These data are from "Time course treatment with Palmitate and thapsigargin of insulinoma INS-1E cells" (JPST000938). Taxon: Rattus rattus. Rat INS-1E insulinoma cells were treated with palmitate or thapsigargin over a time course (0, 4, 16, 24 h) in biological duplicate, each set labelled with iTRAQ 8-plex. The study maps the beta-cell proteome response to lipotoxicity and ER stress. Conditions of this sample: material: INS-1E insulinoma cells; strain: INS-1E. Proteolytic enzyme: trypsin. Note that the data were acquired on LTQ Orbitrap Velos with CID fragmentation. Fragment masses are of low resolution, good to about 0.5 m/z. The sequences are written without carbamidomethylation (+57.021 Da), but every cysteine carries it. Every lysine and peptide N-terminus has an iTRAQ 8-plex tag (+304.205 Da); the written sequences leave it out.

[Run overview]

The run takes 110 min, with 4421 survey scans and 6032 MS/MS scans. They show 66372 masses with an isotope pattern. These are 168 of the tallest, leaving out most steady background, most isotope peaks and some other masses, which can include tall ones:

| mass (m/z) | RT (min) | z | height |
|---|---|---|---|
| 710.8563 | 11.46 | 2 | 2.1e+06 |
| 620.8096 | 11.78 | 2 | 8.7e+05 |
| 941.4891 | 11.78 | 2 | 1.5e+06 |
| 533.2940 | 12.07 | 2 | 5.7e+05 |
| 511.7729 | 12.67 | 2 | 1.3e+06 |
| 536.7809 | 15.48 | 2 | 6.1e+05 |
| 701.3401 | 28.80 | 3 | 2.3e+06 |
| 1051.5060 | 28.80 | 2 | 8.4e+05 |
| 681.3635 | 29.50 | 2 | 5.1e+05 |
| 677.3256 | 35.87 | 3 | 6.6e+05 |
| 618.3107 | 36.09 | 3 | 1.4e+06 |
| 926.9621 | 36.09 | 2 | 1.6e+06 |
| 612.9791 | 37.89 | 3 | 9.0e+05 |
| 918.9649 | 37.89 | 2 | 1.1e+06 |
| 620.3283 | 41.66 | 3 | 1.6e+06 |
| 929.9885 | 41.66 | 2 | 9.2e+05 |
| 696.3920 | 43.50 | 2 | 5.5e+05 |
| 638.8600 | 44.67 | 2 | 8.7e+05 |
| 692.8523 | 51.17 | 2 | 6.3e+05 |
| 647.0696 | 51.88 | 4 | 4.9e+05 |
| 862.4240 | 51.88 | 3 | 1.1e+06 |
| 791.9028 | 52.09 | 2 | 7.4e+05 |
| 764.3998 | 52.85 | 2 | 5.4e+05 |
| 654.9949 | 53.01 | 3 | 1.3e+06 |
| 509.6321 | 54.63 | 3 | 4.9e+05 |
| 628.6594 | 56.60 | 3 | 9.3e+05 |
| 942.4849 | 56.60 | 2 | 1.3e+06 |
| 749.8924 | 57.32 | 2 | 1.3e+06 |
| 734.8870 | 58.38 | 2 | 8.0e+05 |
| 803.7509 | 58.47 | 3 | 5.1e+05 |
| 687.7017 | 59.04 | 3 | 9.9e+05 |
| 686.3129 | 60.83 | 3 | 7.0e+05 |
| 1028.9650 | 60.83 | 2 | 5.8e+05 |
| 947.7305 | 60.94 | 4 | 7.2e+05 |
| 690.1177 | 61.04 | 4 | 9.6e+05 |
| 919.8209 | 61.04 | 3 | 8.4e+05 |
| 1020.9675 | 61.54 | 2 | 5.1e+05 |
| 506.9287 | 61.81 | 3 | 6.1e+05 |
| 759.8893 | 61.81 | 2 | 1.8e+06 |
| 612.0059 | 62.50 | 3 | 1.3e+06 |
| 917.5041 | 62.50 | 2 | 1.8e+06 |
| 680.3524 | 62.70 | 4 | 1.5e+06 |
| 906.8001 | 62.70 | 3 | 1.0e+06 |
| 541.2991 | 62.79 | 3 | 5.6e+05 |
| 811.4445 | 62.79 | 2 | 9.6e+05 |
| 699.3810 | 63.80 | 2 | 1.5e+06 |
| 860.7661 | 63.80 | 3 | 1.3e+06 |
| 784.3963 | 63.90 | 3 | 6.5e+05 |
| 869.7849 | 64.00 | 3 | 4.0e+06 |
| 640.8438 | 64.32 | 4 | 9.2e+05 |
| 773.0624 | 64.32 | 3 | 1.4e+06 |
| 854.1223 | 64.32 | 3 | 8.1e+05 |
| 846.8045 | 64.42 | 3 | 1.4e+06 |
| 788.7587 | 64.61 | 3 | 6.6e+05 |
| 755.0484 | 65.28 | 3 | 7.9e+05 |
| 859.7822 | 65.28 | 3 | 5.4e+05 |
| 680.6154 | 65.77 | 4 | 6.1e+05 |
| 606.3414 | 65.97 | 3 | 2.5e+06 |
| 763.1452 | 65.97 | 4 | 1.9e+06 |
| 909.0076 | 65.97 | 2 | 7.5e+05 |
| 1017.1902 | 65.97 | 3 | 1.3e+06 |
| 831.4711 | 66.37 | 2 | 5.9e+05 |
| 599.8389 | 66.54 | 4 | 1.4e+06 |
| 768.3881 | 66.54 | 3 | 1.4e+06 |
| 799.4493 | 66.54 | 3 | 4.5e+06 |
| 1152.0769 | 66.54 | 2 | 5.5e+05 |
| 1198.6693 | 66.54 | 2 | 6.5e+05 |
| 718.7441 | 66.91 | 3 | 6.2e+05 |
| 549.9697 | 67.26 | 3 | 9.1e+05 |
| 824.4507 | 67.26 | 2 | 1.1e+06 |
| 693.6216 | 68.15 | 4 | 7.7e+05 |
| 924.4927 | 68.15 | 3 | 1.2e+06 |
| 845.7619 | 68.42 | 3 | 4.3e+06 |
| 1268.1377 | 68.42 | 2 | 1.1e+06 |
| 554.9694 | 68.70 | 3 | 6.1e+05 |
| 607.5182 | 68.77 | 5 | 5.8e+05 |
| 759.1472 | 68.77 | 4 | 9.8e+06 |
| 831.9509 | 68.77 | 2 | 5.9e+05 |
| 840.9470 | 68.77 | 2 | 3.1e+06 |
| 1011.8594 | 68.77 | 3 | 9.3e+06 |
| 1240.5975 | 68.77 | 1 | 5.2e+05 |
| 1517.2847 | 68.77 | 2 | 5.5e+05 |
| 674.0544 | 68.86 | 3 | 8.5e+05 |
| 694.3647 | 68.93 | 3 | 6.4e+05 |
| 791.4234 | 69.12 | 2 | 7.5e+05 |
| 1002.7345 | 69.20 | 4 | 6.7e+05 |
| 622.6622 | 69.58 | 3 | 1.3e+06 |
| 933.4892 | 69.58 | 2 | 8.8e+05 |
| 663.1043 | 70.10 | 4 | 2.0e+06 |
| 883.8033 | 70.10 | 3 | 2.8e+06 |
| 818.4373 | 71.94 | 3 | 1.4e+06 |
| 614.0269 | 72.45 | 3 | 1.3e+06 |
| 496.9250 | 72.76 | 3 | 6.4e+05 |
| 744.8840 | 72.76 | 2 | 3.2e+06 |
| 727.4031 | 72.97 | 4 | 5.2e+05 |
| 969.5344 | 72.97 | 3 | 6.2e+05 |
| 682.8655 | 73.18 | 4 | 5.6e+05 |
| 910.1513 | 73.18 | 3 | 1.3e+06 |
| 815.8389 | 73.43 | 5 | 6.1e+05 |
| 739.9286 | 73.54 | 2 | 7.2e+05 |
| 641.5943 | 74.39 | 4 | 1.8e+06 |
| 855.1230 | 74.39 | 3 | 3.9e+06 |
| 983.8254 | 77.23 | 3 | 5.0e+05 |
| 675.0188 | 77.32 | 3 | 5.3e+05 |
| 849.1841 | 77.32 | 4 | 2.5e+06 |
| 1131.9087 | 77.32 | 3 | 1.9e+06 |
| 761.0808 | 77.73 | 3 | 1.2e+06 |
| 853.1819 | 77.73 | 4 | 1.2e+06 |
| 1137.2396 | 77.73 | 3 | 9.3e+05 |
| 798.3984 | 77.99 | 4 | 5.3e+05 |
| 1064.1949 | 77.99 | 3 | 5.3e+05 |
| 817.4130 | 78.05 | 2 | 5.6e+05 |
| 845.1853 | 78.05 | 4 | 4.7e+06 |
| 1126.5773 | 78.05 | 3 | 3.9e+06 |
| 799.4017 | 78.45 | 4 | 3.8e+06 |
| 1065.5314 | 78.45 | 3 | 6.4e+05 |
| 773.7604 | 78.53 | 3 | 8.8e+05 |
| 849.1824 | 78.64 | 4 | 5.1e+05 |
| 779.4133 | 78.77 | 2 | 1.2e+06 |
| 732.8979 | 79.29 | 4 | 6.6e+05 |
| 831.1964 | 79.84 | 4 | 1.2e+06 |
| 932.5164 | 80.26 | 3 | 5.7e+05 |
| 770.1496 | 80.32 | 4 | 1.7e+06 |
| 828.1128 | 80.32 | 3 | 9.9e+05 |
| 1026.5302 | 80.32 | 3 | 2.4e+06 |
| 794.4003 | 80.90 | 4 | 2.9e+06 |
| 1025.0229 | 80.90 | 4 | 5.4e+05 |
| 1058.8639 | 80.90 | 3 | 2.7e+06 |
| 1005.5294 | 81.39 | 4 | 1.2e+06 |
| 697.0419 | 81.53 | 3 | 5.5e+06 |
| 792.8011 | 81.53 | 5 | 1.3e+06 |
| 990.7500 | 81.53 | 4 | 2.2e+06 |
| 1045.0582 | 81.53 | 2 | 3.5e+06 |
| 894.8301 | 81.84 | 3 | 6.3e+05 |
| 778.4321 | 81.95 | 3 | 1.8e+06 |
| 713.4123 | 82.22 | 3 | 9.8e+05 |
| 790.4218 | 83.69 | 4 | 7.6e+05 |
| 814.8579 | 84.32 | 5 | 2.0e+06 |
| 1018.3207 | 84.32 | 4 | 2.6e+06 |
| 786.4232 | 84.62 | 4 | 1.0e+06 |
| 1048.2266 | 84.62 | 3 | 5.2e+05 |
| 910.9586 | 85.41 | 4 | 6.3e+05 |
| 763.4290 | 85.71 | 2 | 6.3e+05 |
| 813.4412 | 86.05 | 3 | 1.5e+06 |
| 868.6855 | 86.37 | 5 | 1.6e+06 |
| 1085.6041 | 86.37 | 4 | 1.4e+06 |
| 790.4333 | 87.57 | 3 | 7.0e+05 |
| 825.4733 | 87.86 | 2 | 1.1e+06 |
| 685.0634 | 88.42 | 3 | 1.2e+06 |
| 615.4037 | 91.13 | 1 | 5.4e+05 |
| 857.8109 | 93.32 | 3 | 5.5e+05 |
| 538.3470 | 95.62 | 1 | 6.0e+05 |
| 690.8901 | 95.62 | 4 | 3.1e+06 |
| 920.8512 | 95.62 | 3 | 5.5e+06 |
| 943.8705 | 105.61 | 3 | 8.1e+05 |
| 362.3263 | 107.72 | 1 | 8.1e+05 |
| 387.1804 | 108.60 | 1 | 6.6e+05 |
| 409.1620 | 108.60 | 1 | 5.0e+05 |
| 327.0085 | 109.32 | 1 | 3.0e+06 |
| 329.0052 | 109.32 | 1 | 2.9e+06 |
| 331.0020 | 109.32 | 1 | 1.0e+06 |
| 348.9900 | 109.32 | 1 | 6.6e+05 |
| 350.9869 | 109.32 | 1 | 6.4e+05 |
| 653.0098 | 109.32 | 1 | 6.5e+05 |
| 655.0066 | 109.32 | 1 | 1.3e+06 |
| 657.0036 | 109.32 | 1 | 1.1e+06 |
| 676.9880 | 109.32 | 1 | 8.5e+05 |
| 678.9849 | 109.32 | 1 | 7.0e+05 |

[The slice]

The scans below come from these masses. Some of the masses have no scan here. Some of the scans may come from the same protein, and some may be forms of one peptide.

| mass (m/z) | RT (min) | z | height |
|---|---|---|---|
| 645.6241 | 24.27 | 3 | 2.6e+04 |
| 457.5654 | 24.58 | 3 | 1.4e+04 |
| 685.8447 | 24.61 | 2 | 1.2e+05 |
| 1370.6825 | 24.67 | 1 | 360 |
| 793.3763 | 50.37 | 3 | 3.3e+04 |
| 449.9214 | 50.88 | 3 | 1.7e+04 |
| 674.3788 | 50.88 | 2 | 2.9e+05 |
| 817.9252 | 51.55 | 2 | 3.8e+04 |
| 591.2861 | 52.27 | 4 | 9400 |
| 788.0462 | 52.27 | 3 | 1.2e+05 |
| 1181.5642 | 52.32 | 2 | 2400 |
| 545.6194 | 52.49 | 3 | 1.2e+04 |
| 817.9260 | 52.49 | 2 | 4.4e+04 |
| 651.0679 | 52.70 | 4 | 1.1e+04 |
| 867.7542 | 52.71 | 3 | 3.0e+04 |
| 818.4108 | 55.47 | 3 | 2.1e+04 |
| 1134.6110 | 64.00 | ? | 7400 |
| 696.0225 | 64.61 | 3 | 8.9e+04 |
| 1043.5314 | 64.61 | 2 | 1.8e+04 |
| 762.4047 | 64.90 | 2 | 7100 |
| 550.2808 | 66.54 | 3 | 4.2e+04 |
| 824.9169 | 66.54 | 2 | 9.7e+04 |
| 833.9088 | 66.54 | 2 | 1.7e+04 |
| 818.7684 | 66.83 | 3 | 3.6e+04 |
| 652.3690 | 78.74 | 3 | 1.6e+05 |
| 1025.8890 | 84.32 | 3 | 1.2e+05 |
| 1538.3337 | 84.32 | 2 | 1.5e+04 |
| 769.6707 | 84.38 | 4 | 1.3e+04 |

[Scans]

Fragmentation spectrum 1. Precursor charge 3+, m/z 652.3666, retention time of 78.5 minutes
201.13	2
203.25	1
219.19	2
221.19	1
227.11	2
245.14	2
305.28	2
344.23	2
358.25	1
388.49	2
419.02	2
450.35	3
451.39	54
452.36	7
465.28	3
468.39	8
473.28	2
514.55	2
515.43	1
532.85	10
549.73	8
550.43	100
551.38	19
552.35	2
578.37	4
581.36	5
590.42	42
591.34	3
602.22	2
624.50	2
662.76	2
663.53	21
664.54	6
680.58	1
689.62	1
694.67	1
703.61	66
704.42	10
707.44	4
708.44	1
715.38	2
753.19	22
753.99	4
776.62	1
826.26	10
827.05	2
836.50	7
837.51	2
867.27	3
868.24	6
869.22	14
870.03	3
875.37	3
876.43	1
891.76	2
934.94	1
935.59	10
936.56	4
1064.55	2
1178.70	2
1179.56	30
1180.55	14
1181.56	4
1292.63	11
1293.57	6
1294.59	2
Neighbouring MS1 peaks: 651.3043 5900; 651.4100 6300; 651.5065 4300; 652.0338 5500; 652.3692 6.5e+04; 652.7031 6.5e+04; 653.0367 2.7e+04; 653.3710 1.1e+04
Ranking:
  CLEEVEDLIVK - 99%
Fragment matches:
- 451.39: y1
- 452.36: y1+i
- 465.28: b1
- 468.39: b5^2
- 532.85: b6^2
- 550.43: y2
- 551.38: y2+i
- 578.37: b2
- 581.36: b7-H2O^2
- 590.42: b7^2
- 663.53: y3
- 664.54: y3+i
- 703.61: b9^2
- 707.44: b3
- 708.44: b3+i
- 753.19: b10^2
- 836.50: b4
- 837.51: b4+i
- 935.59: b5
- 936.56: b5+i
- 1064.55: b6
- 1179.56: b7
- 1180.55: b7+i
- 1292.63: b8
- 1293.57: b8+i

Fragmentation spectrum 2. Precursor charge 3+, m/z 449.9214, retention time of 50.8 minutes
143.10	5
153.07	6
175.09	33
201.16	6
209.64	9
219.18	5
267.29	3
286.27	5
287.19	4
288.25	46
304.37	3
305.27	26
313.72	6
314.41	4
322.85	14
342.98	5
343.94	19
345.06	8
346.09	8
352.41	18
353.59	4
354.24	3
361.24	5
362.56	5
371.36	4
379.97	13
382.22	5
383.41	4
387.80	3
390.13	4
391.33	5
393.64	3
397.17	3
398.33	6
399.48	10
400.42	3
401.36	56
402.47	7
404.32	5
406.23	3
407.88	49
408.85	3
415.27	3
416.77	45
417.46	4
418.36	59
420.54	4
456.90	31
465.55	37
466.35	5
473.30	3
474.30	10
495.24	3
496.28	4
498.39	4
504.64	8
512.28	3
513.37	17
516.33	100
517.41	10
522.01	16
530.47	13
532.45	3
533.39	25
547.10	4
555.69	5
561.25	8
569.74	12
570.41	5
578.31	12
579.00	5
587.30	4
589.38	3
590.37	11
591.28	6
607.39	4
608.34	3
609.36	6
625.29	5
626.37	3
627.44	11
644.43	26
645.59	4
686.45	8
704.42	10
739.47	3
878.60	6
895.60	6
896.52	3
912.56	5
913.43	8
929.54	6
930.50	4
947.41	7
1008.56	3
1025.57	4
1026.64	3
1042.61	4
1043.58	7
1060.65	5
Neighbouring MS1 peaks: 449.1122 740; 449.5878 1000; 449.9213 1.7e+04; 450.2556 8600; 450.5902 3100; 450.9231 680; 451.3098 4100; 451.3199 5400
Ranking:
  LDGNQDLIR - 99%
Fragment matches:
- 175.09: y1
- 288.25: y2
- 322.85: y5^2
- 343.94: b4-H2O^2
- 379.97: y6^2
- 399.48: y7-H2O^2
- 401.36: y3
- 402.47: y3+i
- 407.88: b5-H2O^2
- 416.77: b5^2
- 418.36: b1
- 456.90: y8-H2O^2
- 465.55: y8^2 or b6-H2O^2
- 474.30: b6^2
- 516.33: y4
- 517.41: y4+i
- 522.01: b7-H2O^2
- 533.39: b2
- 578.31: b8-H2O^2
- 590.37: b3
- 591.28: b3+i
- 627.44: y5-NH3
- 644.43: y5
- 645.59: y5+i
- 686.45: b4-H2O
- 704.42: b4
- 929.54: b6-H2O
- 1042.61: b7-H2O
- 1060.65: b7

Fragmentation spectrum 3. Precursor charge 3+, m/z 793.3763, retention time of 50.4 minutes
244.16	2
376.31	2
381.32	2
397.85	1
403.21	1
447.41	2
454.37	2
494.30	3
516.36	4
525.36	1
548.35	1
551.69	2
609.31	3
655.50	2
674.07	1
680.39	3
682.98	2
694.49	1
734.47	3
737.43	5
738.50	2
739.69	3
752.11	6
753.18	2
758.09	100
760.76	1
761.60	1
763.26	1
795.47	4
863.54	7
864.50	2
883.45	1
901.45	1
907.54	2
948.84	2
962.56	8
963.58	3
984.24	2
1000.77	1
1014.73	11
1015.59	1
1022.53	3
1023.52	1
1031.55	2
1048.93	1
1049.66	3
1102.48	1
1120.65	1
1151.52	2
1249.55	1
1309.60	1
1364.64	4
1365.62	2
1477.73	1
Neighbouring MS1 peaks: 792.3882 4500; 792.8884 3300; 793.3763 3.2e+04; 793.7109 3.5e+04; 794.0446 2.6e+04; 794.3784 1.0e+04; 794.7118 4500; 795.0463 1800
Ranking:
  AATGEEVSAEDLGGADLH[Oxidation]CR - 80%
  another sequence or form - 20%
Fragment matches:
- 376.31: b1
- 734.47: b5
- 739.69: b12^2
- 758.09: y14^2
- 863.54: b6
- 864.50: b6+i
- 962.56: b7
- 963.58: b7+i
- 1014.73: y9
- 1015.59: y9+i
- 1022.53: b18^2
- 1049.66: b8
- 1364.64: b11
- 1365.62: b11+i

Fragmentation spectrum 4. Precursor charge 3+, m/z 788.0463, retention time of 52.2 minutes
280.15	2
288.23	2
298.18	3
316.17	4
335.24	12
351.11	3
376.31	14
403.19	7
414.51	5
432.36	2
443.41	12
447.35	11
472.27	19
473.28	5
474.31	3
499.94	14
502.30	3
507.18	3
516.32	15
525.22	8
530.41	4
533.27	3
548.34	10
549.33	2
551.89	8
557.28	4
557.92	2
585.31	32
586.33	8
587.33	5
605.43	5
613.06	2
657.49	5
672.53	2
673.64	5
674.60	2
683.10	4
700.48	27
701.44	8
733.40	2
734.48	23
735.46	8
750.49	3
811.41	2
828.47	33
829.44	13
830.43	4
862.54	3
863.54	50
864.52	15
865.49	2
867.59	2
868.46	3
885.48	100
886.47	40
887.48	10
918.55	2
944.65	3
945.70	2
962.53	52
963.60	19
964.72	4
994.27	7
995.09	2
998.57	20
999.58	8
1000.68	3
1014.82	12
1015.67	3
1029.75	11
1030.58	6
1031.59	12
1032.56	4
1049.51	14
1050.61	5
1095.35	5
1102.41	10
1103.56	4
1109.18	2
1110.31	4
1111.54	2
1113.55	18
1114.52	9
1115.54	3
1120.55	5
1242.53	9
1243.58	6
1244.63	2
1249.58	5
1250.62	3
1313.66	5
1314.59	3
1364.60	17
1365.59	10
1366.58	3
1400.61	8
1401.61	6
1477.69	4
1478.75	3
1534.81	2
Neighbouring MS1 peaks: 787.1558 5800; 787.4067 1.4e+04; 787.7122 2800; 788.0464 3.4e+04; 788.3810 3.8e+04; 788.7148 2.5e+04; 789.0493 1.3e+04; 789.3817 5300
Ranking:
  AATGEEVSAEDLGGADLHCR - 99%
Fragment matches:
- 335.24: y2
- 376.31: b1
- 443.41: y8^2
- 447.35: b2
- 472.27: y3
- 473.28: y3+i
- 499.94: y9^2
- 530.41: b3-H2O
- 548.34: b3 or y10-H2O^2
- 557.28: y10^2
- 585.31: y4
- 586.33: y4+i
- 605.43: b4
- 700.48: y5
- 701.44: y5+i
- 734.48: b5
- 735.46: b5+i
- 750.49: y14^2
- 811.41: y7-NH3
- 828.47: y7
- 829.44: y7+i
- 863.54: b6
- 864.52: b6+i
- 868.46: y8-NH3
- 885.48: y8
- 886.47: y8+i
- 944.65: b7-H2O
- 945.70: b7-H2O+i
- 962.53: b7
- 963.60: b7+i
- 998.57: y9
- 999.58: y9+i
- 1014.82: b18^2
- 1031.59: b8-H2O
- 1032.56: b8-H2O+i
- 1049.51: b8
- 1050.61: b8+i
- 1113.55: y10
- 1114.52: y10+i
- 1120.55: b9
- 1242.53: y11
- 1243.58: y11+i
- 1313.66: y12
- 1314.59: y12+i
- 1364.60: b11
- 1365.59: b11+i
- 1400.61: y13
- 1401.61: y13+i
- 1534.81: b13

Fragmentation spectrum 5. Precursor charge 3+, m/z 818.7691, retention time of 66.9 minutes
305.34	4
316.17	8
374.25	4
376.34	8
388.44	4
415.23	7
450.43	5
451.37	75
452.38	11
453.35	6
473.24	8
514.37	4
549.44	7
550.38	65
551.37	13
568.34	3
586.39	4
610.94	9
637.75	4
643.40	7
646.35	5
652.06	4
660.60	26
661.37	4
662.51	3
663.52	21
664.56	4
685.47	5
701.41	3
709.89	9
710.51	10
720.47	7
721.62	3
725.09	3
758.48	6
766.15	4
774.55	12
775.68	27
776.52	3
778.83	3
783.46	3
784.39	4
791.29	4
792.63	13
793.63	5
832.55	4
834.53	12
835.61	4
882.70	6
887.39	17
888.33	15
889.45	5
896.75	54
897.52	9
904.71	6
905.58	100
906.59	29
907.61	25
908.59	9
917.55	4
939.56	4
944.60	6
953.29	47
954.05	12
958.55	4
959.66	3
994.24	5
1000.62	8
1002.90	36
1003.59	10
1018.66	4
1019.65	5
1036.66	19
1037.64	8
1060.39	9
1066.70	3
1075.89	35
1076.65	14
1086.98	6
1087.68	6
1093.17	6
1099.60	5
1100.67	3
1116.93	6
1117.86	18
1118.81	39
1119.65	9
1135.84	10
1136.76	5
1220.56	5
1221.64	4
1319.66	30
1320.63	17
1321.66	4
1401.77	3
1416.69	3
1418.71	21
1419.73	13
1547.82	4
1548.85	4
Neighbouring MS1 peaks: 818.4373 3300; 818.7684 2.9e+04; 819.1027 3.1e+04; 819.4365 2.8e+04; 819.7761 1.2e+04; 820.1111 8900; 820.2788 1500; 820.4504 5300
Ranking:
  AGTGENAPW[Dioxidation]VVEDELVK - 65%
  another sequence or form - 35%
Fragment matches:
- 376.34: b1
- 415.23: b2-H2O
- 451.37: y1
- 452.38: y1+i
- 550.38: y2
- 551.37: y2+i
- 610.94: b9^2
- 660.60: b10^2
- 663.52: y3
- 664.56: y3+i
- 709.89: b11^2
- 720.47: b5
- 721.62: b5+i
- 774.55: b12^2 or y4-H2O
- 775.68: y10^2
- 792.63: y4
- 793.63: y4+i
- 834.53: b6
- 835.61: b6+i
- 887.39: b7-H2O or b14-H2O^2
- 896.75: b14^2
- 905.58: b7
- 906.59: b7+i
- 953.29: b15^2
- 1002.90: b16^2
- 1018.66: y6-H2O
- 1019.65: y6-NH3
- 1036.66: y6
- 1037.64: y6+i
- 1135.84: y7
- 1136.76: y7+i
- 1220.56: b9
- 1221.64: b9+i
- 1319.66: b10
- 1320.63: b10+i
- 1418.71: b11
- 1419.73: b11+i
- 1547.82: b12
- 1548.85: b12+i

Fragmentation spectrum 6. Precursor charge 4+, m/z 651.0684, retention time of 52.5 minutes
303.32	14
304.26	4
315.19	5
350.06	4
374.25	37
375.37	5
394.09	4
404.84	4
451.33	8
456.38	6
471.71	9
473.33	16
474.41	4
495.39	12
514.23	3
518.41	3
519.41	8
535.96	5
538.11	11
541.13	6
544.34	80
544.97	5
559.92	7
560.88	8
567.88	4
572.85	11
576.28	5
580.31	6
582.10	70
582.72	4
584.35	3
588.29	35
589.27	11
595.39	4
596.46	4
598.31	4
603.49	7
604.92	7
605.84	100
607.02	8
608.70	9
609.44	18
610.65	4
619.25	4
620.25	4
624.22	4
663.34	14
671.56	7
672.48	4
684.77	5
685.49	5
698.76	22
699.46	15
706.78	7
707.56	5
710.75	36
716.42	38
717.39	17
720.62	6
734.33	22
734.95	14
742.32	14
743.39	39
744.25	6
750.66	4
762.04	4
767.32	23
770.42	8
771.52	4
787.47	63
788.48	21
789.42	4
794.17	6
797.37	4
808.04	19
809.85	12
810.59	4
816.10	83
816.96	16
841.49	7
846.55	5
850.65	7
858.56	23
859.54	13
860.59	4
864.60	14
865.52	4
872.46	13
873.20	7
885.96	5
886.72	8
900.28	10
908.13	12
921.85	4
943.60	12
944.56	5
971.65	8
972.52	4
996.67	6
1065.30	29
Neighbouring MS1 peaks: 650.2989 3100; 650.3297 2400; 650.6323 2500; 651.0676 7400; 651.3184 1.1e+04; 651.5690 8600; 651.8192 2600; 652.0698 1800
Ranking:
  ADRDESSPYAAM[Dioxidation]LAAQDVAQR - 90%
Fragment matches:
- 303.32: y2
- 374.25: y3
- 375.37: y3+i
- 473.33: y4
- 474.41: y4+i
- 567.88: y10^2
- 582.10: b8^2
- 588.29: y5
- 589.27: y5+i
- 603.49: y11^2
- 663.34: b9^2
- 716.42: y6
- 717.39: y6+i
- 734.33: b11^2
- 770.42: y7-NH3
- 771.52: y7-NH3+i
- 787.47: y7
- 788.48: y7+i
- 816.10: b12^2
- 841.49: y8-NH3
- 858.56: y8
- 859.54: y8+i
- 872.46: b13^2
- 908.13: b14^2
- 943.60: b15^2
- 971.65: y9
- 972.52: y9+i
- 1065.30: b17^2

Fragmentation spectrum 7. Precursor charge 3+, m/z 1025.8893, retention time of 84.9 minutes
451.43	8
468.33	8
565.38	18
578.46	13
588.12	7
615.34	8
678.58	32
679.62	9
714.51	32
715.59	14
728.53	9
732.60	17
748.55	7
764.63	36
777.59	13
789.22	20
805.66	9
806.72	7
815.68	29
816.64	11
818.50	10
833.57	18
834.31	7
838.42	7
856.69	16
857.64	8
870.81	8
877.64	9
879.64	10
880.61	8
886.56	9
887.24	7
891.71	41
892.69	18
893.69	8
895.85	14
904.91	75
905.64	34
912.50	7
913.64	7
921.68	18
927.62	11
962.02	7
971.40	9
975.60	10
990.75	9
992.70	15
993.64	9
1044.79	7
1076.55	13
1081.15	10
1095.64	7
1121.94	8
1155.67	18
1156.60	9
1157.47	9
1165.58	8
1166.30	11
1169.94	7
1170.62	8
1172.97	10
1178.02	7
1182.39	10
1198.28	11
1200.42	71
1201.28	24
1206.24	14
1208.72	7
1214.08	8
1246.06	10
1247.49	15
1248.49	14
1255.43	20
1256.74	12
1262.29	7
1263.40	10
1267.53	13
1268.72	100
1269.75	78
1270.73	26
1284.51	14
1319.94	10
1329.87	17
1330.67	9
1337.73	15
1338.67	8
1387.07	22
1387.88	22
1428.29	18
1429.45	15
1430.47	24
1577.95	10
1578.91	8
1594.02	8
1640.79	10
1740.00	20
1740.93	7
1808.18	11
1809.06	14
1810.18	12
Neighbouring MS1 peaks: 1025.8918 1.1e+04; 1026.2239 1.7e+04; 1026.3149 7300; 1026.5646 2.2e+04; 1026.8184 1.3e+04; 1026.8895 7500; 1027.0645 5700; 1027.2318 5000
Ranking:
  EGM[Oxidation]QLIYLPPSPLLAESTTPITDIR - 90%
Fragment matches:
- 714.51: y6
- 748.55: b4-H2O
- 815.68: y7
- 816.64: y7+i
- 879.64: b5
- 904.91: y17^2
- 975.60: b6-NH3
- 992.70: b6
- 993.64: b6+i
- 1155.67: b7 or y21^2
- 1268.72: b8
- 1269.75: b8+i
- 1808.18: y17
- 1809.06: y17+i

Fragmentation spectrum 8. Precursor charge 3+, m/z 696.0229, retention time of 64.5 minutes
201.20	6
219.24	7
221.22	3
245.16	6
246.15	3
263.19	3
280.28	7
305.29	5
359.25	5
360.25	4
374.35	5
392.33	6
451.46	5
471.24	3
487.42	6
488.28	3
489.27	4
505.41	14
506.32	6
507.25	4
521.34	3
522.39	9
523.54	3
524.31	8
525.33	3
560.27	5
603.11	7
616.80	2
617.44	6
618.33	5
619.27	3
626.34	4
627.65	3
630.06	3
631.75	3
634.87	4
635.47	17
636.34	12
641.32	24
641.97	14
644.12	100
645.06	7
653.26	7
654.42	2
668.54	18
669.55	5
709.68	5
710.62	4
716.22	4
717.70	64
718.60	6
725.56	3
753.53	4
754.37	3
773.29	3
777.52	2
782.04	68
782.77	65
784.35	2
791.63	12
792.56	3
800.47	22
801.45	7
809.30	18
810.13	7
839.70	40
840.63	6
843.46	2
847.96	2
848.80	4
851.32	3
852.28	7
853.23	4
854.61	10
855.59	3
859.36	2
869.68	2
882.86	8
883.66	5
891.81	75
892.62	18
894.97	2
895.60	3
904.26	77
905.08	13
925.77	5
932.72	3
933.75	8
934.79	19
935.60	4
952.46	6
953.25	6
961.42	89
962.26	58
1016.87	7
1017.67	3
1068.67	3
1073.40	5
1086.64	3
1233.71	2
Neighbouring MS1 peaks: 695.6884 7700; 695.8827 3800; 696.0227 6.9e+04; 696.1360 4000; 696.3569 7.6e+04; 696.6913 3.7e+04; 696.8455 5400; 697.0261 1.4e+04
Ranking:
  SIYGEKFEDENF - 99%
Fragment matches:
- 263.19: y2-NH3
- 280.28: y2
- 392.33: b1
- 487.42: b2-H2O
- 505.41: b2
- 524.31: y4
- 525.33: y4+i
- 644.12: b6^2
- 668.54: b3
- 669.55: b3+i
- 717.70: b7^2
- 725.56: b4
- 782.04: b8^2
- 791.63: y10^2
- 800.47: y6
- 801.45: y6+i
- 839.70: b9^2
- 854.61: b5
- 855.59: b5+i
- 904.26: b10^2
- 961.42: b11^2

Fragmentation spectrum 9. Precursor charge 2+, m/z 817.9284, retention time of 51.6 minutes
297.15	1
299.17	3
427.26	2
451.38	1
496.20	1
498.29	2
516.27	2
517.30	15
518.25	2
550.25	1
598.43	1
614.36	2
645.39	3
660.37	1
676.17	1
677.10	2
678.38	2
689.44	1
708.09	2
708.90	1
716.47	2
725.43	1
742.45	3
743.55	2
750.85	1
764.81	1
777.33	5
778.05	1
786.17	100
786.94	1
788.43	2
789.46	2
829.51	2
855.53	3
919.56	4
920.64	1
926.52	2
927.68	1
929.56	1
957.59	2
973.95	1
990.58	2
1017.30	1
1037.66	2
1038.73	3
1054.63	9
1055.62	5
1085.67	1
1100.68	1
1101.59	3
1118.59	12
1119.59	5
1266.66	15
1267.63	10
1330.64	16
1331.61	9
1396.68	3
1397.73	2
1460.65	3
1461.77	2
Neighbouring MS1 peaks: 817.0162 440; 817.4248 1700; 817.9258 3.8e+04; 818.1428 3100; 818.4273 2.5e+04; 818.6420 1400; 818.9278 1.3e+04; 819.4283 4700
Ranking:
  PDQALQQM[Oxidation]LDR - 99%
Fragment matches:
- 517.30: b2
- 518.25: b2+i
- 550.25: y4
- 645.39: b3
- 716.47: b4
- 789.46: y6-NH3
- 829.51: b5
- 919.56: y7
- 920.64: y7+i
- 957.59: b6
- 990.58: y8
- 1101.59: y9-NH3
- 1118.59: y9
- 1119.59: y9+i
- 1460.65: b10
- 1461.77: b10+i

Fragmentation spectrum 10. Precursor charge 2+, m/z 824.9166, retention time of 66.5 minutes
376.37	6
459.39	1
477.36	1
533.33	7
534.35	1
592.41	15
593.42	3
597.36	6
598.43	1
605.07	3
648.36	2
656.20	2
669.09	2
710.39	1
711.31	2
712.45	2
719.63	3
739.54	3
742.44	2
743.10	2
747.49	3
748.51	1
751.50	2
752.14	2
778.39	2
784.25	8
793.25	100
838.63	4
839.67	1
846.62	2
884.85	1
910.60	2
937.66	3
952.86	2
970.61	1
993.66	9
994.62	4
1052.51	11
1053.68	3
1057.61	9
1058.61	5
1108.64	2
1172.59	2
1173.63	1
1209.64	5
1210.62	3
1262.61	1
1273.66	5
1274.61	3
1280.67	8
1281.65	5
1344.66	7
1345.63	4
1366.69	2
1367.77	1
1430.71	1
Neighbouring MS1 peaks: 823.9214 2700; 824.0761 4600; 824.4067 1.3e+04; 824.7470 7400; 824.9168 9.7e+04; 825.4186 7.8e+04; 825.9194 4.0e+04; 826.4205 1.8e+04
Ranking:
  ATDFVVDRAGM[Oxidation]F - 99%
Fragment matches:
- 376.37: b1
- 459.39: b2-H2O
- 477.36: b2
- 592.41: b3
- 593.42: b3+i
- 597.36: y5
- 598.43: y5+i
- 712.45: y6
- 739.54: b4
- 742.44: b11^2
- 838.63: b5
- 839.67: b5+i
- 910.60: y8
- 937.66: b6
- 1052.51: b7
- 1053.68: b7+i
- 1057.61: y9
- 1058.61: y9+i
- 1273.66: y11
- 1274.61: y11+i

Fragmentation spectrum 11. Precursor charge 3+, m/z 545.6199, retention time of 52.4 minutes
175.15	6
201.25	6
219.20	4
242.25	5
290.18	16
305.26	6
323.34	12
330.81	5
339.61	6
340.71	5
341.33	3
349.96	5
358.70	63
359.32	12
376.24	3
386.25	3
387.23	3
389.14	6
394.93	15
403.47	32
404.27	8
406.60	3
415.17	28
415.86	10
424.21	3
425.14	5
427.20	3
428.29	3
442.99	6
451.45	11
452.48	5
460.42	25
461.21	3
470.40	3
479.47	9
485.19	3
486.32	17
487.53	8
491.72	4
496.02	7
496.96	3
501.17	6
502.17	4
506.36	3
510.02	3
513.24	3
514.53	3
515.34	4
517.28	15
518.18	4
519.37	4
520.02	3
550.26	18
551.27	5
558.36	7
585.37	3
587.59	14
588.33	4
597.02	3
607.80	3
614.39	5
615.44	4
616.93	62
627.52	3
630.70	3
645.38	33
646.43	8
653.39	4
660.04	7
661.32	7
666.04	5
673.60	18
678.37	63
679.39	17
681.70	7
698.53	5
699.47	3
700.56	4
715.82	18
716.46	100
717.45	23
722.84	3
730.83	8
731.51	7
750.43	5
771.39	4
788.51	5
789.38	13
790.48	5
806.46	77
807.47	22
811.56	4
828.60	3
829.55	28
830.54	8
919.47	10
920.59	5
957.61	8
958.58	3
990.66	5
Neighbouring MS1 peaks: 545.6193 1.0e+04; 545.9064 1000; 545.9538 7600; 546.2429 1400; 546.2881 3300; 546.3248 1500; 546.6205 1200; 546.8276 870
Same neutral mass as scan 9, in a different charge state. The peaks in common include that scan's b2, b3, b4, b5, b6, y4 and y7.
Ranking:
  PDQALQQM[Oxidation]LDR - 99%
Fragment matches:
- 175.15: y1
- 290.18: y2
- 323.34: b3^2
- 358.70: b4^2
- 386.25: y3-NH3
- 394.93: y6-H2O^2
- 403.47: y3 or y6^2
- 415.17: b5^2
- 451.45: y7-H2O^2
- 460.42: y7^2
- 479.47: b6^2
- 517.28: b2
- 518.18: b2+i
- 550.26: y4
- 551.27: y4+i
- 616.93: b8^2
- 645.38: b3
- 646.43: b3+i
- 673.60: b9^2
- 678.37: y5
- 679.39: y5+i
- 716.46: b4
- 717.45: b4+i
- 730.83: b10^2
- 789.38: y6-NH3
- 790.48: y6-NH3+i
- 806.46: y6
- 807.47: y6+i
- 829.55: b5
- 830.54: b5+i
- 919.47: y7
- 920.59: y7+i
- 957.61: b6
- 958.58: b6+i

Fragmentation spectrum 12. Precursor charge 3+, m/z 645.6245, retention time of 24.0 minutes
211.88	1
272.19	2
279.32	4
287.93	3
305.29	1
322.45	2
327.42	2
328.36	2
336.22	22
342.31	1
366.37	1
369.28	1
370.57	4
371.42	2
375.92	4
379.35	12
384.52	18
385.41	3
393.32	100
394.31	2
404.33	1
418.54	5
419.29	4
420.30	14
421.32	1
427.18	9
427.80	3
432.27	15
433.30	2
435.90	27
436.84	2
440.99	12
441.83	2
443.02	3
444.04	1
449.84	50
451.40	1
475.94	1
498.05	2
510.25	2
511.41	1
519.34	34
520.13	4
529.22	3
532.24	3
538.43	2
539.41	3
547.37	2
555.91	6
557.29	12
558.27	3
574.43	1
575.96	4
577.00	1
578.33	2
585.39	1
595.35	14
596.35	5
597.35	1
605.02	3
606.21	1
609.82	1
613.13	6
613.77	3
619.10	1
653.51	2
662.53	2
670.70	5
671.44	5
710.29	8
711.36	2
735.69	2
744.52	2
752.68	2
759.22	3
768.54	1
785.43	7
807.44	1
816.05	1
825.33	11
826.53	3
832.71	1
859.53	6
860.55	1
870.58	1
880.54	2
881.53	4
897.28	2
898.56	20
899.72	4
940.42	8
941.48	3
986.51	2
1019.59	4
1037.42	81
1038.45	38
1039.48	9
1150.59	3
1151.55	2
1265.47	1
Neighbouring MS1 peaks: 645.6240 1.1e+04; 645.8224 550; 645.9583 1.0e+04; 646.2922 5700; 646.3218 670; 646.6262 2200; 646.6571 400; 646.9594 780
Ranking:
  DHNNLPDDDYCPR - 99%
Fragment matches:
- 272.19: y2
- 279.32: b2^2
- 336.22: b3^2
- 393.32: b4^2
- 420.30: b1
- 421.32: b1+i
- 432.27: y3
- 433.30: y3+i
- 440.99: b5-H2O^2
- 449.84: b5^2
- 519.34: y8^2
- 539.41: b2-H2O
- 555.91: b7^2
- 557.29: b2
- 558.27: b2+i
- 575.96: y9^2
- 578.33: y4-NH3
- 595.35: y4
- 596.35: y4+i
- 671.44: b3
- 710.29: y5
- 711.36: y5+i
- 785.43: b4
- 825.33: y6
- 826.53: y6+i
- 880.54: b5-H2O
- 881.53: b5-NH3
- 898.56: b5
- 899.72: b5+i
- 940.42: y7
- 941.48: y7+i
- 1037.42: y8
- 1038.45: y8+i
- 1150.59: y9
- 1151.55: y9+i

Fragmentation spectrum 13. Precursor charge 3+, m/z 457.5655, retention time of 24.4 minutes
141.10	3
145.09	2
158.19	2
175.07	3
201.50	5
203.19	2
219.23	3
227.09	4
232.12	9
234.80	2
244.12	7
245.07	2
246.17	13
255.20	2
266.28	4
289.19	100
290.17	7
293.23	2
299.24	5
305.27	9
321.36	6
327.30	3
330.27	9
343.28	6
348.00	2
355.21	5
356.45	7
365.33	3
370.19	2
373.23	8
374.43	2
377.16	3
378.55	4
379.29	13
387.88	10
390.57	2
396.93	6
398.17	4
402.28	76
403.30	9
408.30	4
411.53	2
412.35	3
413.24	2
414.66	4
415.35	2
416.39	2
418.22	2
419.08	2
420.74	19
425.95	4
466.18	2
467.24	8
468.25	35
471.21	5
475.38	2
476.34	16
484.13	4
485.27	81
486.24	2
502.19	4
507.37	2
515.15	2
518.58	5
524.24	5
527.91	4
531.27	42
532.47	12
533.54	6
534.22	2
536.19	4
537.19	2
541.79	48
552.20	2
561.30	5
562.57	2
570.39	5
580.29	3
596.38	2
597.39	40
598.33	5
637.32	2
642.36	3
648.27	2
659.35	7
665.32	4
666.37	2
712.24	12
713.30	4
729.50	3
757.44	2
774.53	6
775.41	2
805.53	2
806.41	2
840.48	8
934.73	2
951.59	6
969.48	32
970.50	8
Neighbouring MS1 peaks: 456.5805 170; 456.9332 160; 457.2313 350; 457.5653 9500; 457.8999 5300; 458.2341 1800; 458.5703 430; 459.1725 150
Ranking:
  YEDQELGGR - 99%
Fragment matches:
- 175.07: y1
- 232.12: y2
- 266.28: y5^2
- 289.19: y3
- 330.27: y6^2
- 387.88: y7^2
- 402.28: y4
- 403.30: y4+i
- 420.74: b4^2
- 468.25: b1
- 476.34: b5-H2O^2
- 485.27: b5^2
- 531.27: y5
- 532.47: y5+i
- 541.79: b6^2
- 597.39: b2
- 598.33: b2+i
- 659.35: y6
- 712.24: b3
- 713.30: b3+i
- 840.48: b4
- 969.48: b5
- 970.50: b5+i

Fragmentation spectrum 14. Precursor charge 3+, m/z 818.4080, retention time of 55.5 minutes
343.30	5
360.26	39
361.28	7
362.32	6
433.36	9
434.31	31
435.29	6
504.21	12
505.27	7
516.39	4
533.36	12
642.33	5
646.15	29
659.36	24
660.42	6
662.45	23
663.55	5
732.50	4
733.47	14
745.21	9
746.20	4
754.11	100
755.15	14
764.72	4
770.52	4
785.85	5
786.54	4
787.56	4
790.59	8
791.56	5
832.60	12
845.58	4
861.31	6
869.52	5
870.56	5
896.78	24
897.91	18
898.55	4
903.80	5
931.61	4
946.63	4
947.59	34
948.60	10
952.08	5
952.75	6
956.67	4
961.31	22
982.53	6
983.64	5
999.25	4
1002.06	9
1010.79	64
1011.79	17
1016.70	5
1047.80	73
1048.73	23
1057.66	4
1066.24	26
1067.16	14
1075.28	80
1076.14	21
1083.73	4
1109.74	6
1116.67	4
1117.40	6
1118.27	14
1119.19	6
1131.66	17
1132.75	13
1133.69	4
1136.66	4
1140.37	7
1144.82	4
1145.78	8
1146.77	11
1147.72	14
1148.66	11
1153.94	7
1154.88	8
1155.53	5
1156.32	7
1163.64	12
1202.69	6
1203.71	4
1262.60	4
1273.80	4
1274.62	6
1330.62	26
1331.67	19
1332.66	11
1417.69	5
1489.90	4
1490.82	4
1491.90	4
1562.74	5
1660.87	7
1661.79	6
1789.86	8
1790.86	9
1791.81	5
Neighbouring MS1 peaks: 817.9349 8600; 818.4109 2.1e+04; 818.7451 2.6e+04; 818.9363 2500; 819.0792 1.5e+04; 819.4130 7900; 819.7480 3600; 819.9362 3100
Ranking:
  EVEAVDSEYQLARPSDANR - 99%
Fragment matches:
- 343.30: y3-NH3
- 360.26: y3
- 361.28: y3+i
- 434.31: b1
- 435.29: b1+i
- 533.36: b2
- 642.33: y6-NH3
- 646.15: y11^2
- 659.36: y6
- 660.42: y6+i
- 662.45: b3
- 663.55: b3+i
- 733.47: b4
- 754.11: y13^2
- 832.60: b5
- 869.52: y8-NH3
- 896.78: y16^2
- 946.63: b14^2
- 947.59: b6
- 948.60: b6+i
- 961.31: y17^2
- 982.53: y9-NH3
- 1010.79: y18^2
- 1047.80: b16^2
- 1163.64: b8

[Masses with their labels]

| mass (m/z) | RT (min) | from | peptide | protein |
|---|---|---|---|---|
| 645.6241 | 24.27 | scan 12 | DHNNLPDDDYCPR | Baz1b |
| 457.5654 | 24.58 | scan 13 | YEDQELGGR | Baz1b |
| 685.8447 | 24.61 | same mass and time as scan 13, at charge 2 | YEDQELGGR | Baz1b |
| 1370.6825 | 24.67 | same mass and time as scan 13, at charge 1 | YEDQELGGR | Baz1b |
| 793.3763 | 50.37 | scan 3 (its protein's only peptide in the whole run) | AATGEEVSAEDLGGADLH[Oxidation]CR (uncertain) | Mccc2, if the peptide is right (rests on one peptide) |
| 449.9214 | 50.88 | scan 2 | LDGNQDLIR | Idh2 |
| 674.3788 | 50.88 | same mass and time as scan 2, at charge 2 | LDGNQDLIR | Idh2 |
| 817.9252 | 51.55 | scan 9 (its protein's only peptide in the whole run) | PDQALQQM[Oxidation]LDR | Marchf5 (rests on one peptide) |
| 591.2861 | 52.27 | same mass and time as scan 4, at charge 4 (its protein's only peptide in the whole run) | AATGEEVSAEDLGGADLHCR | Mccc2 (rests on one peptide) |
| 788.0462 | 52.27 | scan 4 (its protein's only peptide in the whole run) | AATGEEVSAEDLGGADLHCR | Mccc2 (rests on one peptide) |
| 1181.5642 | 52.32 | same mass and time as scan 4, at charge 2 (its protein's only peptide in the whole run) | AATGEEVSAEDLGGADLHCR | Mccc2 (rests on one peptide) |
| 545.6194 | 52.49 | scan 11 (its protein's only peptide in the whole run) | PDQALQQM[Oxidation]LDR | Marchf5 (rests on one peptide) |
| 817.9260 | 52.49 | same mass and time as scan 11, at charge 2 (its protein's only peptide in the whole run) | PDQALQQM[Oxidation]LDR | Marchf5 (rests on one peptide) |
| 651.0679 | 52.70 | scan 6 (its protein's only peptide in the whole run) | ADRDESSPYAAM[Dioxidation]LAAQDVAQR | Rps14 (rests on one peptide) |
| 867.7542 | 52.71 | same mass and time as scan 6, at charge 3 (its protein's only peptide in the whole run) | ADRDESSPYAAM[Dioxidation]LAAQDVAQR | Rps14 (rests on one peptide) |
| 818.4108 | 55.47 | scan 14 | EVEAVDSEYQLARPSDANR | Nrdc |
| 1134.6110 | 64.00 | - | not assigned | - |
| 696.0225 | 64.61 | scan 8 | SIYGEKFEDENF | Ppia (or a close relative) |
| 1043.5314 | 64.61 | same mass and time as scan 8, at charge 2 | SIYGEKFEDENF | Ppia (or a close relative) |
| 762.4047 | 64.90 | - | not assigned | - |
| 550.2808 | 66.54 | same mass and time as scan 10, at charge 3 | ATDFVVDRAGM[Oxidation]F | Idh2 |
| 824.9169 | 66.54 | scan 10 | ATDFVVDRAGM[Oxidation]F | Idh2 |
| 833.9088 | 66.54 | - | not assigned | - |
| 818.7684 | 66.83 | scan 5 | AGTGENAPW[Dioxidation]VVEDELVK (uncertain) | Baz1b, if the peptide is right |
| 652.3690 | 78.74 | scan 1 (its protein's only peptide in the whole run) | CLEEVEDLIVK | Abat (rests on one peptide) |
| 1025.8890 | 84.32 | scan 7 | EGM[Oxidation]QLIYLPPSPLLAESTTPITDIR | Nrdc |
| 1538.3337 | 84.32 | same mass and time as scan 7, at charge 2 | EGM[Oxidation]QLIYLPPSPLLAESTTPITDIR | Nrdc |
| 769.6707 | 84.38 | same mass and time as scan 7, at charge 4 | EGM[Oxidation]QLIYLPPSPLLAESTTPITDIR | Nrdc |

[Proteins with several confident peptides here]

- Scans 2 and 10: 2 peptides of Isocitrate dehydrogenase [NADP], mitochondrial (Idh2, P56574, Rattus norvegicus). These scans cover residues 181-192 and 385-393 of its 452 residues.
- Scans 7 and 14: 2 peptides of Nardilysin (Nrdc, P47245, Rattus norvegicus). These scans cover residues 318-336 and 1121-1145 of its 1161 residues.
- Scans 12 and 13: 2 peptides of Tyrosine-protein kinase BAZ1B (Baz1b, A6J0E2, Rattus norvegicus). These scans cover residues 578-586 and 941-953 of its 1476 residues. Scan 5 may belong here too.